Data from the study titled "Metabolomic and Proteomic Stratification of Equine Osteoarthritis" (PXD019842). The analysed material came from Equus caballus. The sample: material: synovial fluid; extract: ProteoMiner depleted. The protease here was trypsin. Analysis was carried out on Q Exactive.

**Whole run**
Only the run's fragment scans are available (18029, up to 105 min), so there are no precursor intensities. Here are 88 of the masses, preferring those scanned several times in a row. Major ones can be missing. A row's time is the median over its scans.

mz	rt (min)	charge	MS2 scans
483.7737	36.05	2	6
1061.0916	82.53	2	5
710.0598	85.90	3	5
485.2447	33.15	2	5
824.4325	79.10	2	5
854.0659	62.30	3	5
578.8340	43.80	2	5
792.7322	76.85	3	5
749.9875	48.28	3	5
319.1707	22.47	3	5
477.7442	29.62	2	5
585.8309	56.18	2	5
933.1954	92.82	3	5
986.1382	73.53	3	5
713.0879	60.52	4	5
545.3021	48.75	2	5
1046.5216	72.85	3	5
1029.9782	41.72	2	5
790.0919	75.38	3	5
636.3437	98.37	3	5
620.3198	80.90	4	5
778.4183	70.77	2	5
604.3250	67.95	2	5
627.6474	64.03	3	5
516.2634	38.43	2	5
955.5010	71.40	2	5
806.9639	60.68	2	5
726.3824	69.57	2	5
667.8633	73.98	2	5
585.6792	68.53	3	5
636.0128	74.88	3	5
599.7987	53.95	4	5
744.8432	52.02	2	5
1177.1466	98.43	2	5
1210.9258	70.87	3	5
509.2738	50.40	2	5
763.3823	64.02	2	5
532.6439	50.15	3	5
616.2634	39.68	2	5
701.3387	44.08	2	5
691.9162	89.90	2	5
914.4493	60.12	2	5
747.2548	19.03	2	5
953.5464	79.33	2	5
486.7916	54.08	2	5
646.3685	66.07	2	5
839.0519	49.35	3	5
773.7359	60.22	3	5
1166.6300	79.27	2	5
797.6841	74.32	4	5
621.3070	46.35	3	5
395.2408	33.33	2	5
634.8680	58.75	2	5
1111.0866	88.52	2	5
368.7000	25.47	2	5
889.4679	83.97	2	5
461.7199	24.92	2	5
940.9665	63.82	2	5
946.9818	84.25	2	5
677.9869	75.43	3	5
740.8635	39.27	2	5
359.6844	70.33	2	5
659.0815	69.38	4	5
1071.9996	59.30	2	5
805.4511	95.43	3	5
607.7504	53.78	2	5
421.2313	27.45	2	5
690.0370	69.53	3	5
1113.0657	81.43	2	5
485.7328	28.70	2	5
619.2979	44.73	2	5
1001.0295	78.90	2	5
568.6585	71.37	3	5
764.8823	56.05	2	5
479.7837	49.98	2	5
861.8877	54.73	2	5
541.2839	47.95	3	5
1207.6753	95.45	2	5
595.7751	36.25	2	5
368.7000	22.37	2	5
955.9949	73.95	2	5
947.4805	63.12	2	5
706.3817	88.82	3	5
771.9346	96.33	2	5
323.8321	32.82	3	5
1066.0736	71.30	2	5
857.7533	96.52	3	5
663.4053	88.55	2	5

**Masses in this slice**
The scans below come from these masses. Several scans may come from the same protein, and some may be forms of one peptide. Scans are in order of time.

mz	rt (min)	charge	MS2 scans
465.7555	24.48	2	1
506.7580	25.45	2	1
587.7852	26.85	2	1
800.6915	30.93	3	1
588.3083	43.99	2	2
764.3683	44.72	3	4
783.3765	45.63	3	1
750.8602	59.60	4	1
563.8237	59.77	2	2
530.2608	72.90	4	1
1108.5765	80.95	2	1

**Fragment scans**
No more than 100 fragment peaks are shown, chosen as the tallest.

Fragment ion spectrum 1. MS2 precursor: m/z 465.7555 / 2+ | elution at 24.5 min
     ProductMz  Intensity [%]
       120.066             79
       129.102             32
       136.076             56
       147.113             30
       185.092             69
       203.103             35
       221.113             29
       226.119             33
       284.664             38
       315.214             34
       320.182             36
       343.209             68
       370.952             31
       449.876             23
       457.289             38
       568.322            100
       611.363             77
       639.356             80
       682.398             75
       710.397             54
Suggested sequence: RSVPQAATT - 99%
Matched peaks:
120.07 → y1
203.10 → y2-H2O
221.11 → y2
226.12 → int PQ
284.66 → b5^2+
315.21 → a3
320.18 → b6^2+
343.21 → b3
568.32 → b5
611.36 → a6
639.36 → b6
682.40 → a7
710.40 → b7

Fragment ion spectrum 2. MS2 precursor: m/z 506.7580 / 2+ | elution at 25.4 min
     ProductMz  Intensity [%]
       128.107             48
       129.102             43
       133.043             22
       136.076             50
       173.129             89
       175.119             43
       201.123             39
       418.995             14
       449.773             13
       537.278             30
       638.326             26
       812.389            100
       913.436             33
Suggested sequence: VTSSTTFNR - 99%
Matched peaks:
173.13 → a2
175.12 → y1
201.12 → b2
537.28 → y4
638.33 → y5
812.39 → y7
913.44 → y8

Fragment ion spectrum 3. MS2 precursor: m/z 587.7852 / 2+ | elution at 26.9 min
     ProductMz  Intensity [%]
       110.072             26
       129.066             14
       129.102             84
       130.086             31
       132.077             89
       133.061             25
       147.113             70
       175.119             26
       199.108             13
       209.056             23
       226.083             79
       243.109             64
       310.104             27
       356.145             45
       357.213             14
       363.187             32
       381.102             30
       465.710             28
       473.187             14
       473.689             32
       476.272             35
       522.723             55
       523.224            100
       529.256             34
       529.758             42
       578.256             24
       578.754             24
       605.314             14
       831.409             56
Suggested sequence: NQTPEELSEK - 99%
Matched peaks:
129.10 → y1-H2O
130.09 → y1-NH3
147.11 → y1
226.08 → b2-NH3
243.11 → b2
356.15 → int PEE
363.19 → y3
476.27 → y4
605.31 → y5
831.41 → y7

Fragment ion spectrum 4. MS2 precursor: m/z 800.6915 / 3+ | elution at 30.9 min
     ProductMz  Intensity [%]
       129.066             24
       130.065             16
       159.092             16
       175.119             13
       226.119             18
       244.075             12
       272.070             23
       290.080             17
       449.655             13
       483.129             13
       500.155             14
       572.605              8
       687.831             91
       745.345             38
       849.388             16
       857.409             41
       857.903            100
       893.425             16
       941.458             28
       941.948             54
Suggested sequence: EC[+57.0215]NNPAPQN[+0.9840]GGASC[+57.0215]PGREVQTR - 90%
Matched peaks:
129.07 → int GA
175.12 → y1
226.12 → int PQ
272.07 → b2-H2O
290.08 → b2
500.16 → b4-H2O
687.83 → y13^2+
745.35 → y14^2+
849.39 → y16-NH3^2+
857.90 → y16^2+
893.43 → y17^2+
941.95 → y18^2+

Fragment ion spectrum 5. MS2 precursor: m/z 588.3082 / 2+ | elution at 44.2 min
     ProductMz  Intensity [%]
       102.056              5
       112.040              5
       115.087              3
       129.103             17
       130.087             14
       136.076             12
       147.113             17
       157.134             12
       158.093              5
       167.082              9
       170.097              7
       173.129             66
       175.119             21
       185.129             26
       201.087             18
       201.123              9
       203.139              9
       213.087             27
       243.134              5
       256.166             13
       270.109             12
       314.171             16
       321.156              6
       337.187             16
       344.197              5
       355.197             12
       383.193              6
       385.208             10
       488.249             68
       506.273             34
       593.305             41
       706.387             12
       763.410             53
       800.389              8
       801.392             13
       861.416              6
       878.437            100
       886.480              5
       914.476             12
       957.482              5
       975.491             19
Suggested sequence: TVPSIETWSR - 99%
Matched peaks:
102.06 → imm E
158.09 → y1-NH3
173.13 → a2
175.12 → y1
201.12 → b2
243.13 → int IE
385.21 → b4
488.25 → y8^2+
861.42 → y7-NH3
878.44 → y7
957.48 → y8-H2O
975.49 → y8

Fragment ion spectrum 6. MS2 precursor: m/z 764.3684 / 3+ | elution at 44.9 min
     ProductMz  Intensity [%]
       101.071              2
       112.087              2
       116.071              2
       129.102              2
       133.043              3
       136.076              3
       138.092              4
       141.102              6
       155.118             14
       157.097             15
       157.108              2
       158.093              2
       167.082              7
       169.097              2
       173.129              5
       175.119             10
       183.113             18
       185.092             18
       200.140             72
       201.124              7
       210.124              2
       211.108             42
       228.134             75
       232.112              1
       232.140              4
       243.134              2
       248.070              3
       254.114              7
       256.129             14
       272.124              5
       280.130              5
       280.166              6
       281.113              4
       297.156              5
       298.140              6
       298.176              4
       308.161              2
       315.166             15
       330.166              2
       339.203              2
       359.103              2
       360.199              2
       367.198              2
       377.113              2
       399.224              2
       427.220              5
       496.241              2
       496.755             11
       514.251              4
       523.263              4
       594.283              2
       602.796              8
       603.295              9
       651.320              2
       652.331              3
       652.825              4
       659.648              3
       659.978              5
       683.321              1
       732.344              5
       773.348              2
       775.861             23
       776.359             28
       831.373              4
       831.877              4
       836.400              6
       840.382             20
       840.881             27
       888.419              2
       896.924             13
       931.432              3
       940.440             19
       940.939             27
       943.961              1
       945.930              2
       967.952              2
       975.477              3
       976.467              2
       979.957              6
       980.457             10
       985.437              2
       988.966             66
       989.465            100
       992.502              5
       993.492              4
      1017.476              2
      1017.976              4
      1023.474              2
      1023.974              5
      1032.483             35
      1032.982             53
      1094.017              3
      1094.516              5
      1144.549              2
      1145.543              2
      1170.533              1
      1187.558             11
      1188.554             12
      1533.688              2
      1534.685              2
Suggested sequence: NLSPSLESC[+57.0215]VPDRGQQYQGR - 99%
Matched peaks:
101.07 → imm Q
112.09 → imm R-NH3
133.04 → imm C(cam)
136.08 → imm Y
157.10 → int SP-CO
157.11 → y1-H2O
158.09 → y1-NH3
167.08 → int SP-H2O
173.13 → int LS-CO
175.12 → y1
183.11 → int LS-H2O
185.09 → int SP
200.14 → a2
201.12 → int LS
210.12 → b2-H2O
211.11 → b2-NH3
228.13 → b2
232.14 → y2
243.13 → int LE
248.07 → int SC[+57.0215]
254.11 → int SPS-H2O
272.12 → int SPS
280.17 → int LSP-H2O
297.16 → b3-H2O
298.14 → b3-NH3
298.18 → int LSP
315.17 → b3
330.17 → int SLE
359.10 → int ESC[+57.0215]-H2O
360.20 → y3
377.11 → int ESC[+57.0215]
427.22 → int PSLE
496.76 → y8^2+
514.25 → int PSLES
523.26 → y4
594.28 → y10-NH3^2+
602.80 → y10^2+
603.30 → y10^2+ isotope
651.32 → y5
652.33 → y11^2+
659.65 → y17^3+
659.98 → y17^3+ isotope
732.34 → y12^2+
775.86 → y13^2+
776.36 → y13^2+ isotope
831.37 → y14-H2O^2+
831.88 → y14-H2O^2+ isotope
836.40 → y7
840.38 → y14^2+
840.88 → y14^2+ isotope
888.42 → y15-NH3^2+
896.92 → y15^2+
931.43 → y16-H2O^2+
940.44 → y16^2+
940.94 → y16^2+ isotope
975.48 → y8-NH3
979.96 → y17-H2O^2+
980.46 → y17-NH3^2+
988.97 → y17^2+
989.47 → y17^2+ isotope
992.50 → y8
1023.47 → y18-H2O^2+
1023.97 → y18-NH3^2+
1032.48 → y18^2+
1032.98 → y18^2+ isotope
1187.56 → y10-NH3
1188.55 → y10-NH3 isotope
1533.69 → y13-NH3
1534.69 → y13-NH3 isotope

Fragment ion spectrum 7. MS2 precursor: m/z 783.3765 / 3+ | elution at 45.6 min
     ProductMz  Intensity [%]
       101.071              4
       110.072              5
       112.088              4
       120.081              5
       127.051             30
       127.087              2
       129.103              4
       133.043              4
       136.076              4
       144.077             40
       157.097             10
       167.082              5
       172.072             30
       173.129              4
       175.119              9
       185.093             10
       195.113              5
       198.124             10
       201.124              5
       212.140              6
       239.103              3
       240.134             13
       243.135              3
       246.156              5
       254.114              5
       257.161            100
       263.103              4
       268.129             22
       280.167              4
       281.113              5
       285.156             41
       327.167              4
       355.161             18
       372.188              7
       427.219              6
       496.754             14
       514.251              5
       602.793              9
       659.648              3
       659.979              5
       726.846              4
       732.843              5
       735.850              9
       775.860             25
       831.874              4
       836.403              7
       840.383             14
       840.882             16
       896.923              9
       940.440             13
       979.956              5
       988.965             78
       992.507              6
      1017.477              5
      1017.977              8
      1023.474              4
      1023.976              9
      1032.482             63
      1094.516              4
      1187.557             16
Relative to scan 6, the neutral mass is about 57.02 Da heavier. Shared peaks include scan 6's y10^2+, y13^2+, y14^2+, y15^2+, y16^2+, y17^2+, y17^3+ and y18^2+. Moved by the same mass: that scan's b2 to 285.16, b3 to 372.19.
Suggested sequence: [+57.0215]-NLSPSLESC[+57.0215]VPDRGQQYQGR - 70%
Matched peaks:
101.07 → imm Q
112.09 → imm R-NH3
133.04 → imm C(cam)
136.08 → imm Y
144.08 → a1
157.10 → int SP-CO
167.08 → int SP-H2O
172.07 → b1
173.13 → int LS-CO
175.12 → y1
185.09 → int SP
201.12 → int LS
243.14 → int LE
257.16 → a2
268.13 → b2-NH3
285.16 → b2
355.16 → b3-NH3
372.19 → b3
427.22 → int PSLE
496.75 → y8^2+
514.25 → int PSLES
602.79 → y10^2+
659.65 → y17^3+
659.98 → y17^3+ isotope
775.86 → y13^2+
831.87 → y14-NH3^2+
836.40 → y7
840.38 → y14^2+
840.88 → b15-NH3^2+
896.92 → y15^2+
940.44 → y16^2+
979.96 → y17-H2O^2+
988.97 → y17^2+
992.51 → y8
1023.47 → y18-H2O^2+
1023.98 → y18-NH3^2+
1032.48 → y18^2+
1187.56 → y10-NH3

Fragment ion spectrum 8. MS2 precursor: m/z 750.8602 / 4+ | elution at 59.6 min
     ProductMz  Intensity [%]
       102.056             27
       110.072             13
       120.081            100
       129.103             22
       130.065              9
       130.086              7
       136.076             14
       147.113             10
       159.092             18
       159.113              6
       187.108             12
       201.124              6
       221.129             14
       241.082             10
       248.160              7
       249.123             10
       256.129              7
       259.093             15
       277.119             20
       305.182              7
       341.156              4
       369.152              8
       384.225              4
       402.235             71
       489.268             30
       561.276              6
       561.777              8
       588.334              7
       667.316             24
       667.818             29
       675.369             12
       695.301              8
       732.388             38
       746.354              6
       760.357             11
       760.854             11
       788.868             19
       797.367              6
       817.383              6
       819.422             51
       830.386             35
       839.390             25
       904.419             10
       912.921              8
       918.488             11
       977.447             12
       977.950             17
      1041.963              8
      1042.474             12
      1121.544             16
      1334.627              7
Suggested sequence: SSGHGNTRPINPDWGTFEEVSGSVSPGTK - 99%
Matched peaks:
102.06 → imm E
110.07 → imm H
120.08 → imm F
129.10 → y1-H2O
130.09 → y1-NH3
147.11 → y1
159.09 → imm W
159.11 → int VS-CO
187.11 → int VS
221.13 → int TF-CO
241.08 → int EE-H2O
248.16 → y2
249.12 → int TF
256.13 → int PGT
259.09 → int EE
277.12 → int FE
305.18 → y3
341.16 → a4
369.15 → b4
384.23 → y4-H2O
402.24 → y4
489.27 → y5
561.28 → b11^2+
561.78 → b11^2+ isotope
588.33 → y6
667.32 → b13^2+
667.82 → b13^2+ isotope
675.37 → y7
732.39 → y8
746.35 → parent-H2O^4+
760.36 → b14^2+
760.85 → b14^2+ isotope
788.87 → b15^2+
797.37 → b8
819.42 → y9
830.39 → b16-H2O^2+
839.39 → b16^2+
904.42 → b17-NH3^2+
912.92 → b17^2+
918.49 → y10
977.45 → b18^2+
977.95 → b18^2+ isotope
1041.96 → b19^2+
1042.47 → b19^2+ isotope
1121.54 → b11

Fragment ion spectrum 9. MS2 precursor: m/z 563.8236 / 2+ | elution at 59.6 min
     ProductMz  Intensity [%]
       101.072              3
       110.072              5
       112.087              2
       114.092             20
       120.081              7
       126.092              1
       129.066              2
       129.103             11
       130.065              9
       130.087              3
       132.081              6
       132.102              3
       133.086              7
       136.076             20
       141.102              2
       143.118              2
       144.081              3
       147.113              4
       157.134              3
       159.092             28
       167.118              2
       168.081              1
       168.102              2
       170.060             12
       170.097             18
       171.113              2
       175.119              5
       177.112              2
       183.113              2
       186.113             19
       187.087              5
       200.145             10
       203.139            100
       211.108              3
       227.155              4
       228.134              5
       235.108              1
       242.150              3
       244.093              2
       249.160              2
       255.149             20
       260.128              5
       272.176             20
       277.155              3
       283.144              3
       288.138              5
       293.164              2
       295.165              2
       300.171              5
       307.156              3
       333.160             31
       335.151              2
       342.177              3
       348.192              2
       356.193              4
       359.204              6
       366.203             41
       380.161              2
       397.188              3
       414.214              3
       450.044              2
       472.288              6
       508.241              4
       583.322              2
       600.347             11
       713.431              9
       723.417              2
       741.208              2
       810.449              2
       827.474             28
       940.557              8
Suggested sequence: WLNIQLSPR - 99%
Matched peaks:
101.07 → imm Q
112.09 → imm R-NH3
159.09 → imm W
175.12 → y1
228.13 → y4-NH3^2+
300.17 → b2
342.18 → y3-NH3
356.19 → int NIQ
359.20 → y3
397.19 → b3-NH3
414.21 → b3
472.29 → y4
583.32 → y5-NH3
600.35 → y5
713.43 → y6
810.45 → y7-NH3
827.47 → y7
940.56 → y8

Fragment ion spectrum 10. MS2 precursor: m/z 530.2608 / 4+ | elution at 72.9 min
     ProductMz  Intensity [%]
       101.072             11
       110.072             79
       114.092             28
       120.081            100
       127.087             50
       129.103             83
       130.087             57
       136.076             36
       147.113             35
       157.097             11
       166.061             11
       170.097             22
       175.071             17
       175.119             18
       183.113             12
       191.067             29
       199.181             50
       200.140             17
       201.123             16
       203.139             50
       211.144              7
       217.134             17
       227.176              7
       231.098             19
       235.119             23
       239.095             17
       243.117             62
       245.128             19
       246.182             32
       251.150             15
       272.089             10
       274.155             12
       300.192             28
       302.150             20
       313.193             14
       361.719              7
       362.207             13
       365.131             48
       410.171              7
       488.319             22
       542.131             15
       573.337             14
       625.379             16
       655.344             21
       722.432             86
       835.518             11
Suggested sequence: unknown

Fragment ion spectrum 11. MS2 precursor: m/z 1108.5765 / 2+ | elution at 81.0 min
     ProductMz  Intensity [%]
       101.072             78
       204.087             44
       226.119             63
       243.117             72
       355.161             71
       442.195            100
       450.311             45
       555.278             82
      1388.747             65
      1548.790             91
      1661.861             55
Suggested sequence: SPQELLC[+57.0215]GASLISDRWVLTA - 60%
Matched peaks:
101.07 → imm Q
226.12 → int PQ
355.16 → int PQE
442.20 → b4
555.28 → b5
1388.75 → y13
1548.79 → y14
1661.86 → y15

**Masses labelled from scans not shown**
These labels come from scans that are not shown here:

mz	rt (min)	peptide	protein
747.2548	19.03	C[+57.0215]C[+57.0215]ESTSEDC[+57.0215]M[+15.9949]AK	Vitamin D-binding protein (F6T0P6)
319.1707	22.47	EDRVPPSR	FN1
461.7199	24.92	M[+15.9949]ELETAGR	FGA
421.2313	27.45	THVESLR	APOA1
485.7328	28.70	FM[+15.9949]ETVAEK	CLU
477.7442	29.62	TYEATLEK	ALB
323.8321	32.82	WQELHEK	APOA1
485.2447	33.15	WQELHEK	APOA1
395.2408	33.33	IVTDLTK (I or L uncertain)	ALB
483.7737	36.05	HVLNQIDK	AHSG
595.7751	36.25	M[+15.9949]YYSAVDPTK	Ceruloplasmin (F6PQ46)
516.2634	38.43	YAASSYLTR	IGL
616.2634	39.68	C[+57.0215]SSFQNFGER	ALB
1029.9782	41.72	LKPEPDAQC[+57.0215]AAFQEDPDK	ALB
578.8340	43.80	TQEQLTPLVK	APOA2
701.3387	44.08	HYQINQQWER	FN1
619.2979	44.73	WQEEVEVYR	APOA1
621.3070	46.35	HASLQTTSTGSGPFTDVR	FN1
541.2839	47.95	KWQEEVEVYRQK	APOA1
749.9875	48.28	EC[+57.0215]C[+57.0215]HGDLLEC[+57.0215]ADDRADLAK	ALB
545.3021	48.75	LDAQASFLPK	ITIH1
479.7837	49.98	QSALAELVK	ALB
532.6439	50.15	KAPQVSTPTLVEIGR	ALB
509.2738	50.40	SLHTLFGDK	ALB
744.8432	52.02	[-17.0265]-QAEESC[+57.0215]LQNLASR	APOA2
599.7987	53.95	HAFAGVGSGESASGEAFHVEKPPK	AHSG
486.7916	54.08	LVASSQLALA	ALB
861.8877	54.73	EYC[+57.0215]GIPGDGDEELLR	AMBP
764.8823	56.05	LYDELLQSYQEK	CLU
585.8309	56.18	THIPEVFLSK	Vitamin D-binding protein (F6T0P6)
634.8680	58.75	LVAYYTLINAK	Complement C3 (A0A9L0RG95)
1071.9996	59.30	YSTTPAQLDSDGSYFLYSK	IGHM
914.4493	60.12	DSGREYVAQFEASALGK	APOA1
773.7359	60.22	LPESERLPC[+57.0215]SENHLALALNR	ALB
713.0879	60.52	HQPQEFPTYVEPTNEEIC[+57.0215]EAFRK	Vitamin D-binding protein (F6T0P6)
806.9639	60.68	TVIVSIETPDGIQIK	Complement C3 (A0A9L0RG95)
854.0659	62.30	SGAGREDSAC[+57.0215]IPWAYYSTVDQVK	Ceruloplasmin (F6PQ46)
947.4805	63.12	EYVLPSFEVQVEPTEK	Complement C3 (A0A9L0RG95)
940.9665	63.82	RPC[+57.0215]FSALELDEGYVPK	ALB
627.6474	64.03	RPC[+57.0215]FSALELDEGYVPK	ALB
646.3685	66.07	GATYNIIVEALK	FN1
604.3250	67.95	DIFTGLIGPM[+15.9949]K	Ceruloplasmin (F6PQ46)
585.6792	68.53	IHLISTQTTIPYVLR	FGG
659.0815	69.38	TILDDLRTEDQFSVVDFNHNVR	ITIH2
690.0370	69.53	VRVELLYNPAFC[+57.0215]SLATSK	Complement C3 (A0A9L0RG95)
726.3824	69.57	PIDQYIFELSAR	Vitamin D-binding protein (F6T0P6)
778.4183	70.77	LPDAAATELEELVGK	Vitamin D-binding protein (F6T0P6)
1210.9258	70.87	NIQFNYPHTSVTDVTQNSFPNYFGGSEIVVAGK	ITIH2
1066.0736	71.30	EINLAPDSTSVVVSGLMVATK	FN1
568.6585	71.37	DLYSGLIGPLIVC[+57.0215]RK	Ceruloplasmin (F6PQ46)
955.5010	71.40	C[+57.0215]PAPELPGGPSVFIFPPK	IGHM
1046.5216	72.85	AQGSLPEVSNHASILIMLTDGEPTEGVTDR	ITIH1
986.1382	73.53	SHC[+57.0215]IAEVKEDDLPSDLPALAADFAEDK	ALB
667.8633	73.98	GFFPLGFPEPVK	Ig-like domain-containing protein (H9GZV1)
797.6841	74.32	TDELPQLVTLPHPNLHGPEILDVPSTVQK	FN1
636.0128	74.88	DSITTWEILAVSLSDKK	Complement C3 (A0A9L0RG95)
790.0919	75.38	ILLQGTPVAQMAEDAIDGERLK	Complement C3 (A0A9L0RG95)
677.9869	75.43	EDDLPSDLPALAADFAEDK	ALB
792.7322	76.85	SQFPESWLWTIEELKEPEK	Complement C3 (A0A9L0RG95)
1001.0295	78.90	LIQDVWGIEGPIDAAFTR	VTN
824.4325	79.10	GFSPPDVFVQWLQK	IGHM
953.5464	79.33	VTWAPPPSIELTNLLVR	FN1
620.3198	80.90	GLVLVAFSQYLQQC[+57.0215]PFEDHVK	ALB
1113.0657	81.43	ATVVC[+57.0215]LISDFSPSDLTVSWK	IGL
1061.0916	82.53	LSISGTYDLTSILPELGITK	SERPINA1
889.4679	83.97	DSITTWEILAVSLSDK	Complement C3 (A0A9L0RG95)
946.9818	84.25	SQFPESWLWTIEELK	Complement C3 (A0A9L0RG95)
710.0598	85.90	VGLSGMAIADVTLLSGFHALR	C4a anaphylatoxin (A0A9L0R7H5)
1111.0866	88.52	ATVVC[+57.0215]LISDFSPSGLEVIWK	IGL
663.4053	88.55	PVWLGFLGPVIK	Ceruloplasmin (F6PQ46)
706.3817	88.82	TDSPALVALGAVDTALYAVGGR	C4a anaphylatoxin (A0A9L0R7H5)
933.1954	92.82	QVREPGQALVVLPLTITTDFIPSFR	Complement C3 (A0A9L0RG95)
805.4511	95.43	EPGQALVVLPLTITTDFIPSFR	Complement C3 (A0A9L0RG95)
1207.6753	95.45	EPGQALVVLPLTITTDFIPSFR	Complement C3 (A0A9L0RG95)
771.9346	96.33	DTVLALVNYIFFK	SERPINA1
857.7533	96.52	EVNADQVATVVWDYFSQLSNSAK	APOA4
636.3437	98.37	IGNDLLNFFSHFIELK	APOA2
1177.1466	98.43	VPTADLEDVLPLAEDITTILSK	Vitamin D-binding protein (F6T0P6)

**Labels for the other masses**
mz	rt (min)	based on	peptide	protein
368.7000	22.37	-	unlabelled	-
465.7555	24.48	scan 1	RSVPQAATT	CPN1
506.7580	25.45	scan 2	VTSSTTFNR	FGA
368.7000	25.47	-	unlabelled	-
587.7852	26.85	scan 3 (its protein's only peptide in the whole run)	NQTPEELSEK	IDO1 (rests on one peptide)
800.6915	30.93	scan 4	EC[+57.0215]NNPAPQN[+0.9840]GGASC[+57.0215]PGREVQTR	C8A
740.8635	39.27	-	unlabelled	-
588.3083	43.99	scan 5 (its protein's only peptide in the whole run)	TVPSIETWSR	FCRL1 (rests on one peptide)
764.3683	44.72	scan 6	NLSPSLESC[+57.0215]VPDRGQQYQGR	Prothrombin (F7BFJ1)
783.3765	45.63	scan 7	[+57.0215]-NLSPSLESC[+57.0215]VPDRGQQYQGR (uncertain)	Prothrombin (F7BFJ1), if the peptide is right
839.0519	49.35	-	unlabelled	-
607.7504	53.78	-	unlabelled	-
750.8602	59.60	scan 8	SSGHGNTRPINPDWGTFEEVSGSVSPGTK	FGA
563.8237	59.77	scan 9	WLNIQLSPR	CPN2
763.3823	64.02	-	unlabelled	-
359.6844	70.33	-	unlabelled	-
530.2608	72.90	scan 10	unlabelled	-
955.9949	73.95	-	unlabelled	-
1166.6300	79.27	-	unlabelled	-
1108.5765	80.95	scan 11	SPQELLC[+57.0215]GASLISDRWVLTA (uncertain)	Prothrombin (F7BFJ1), if the peptide is right
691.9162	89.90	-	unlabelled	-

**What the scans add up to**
- Scans 2 and 8: 2 peptides of Fibrinogen alpha chain (FGA, A0A3Q2HTG2). These scans cover residues 503-531 and 671-679 of its 733 residues.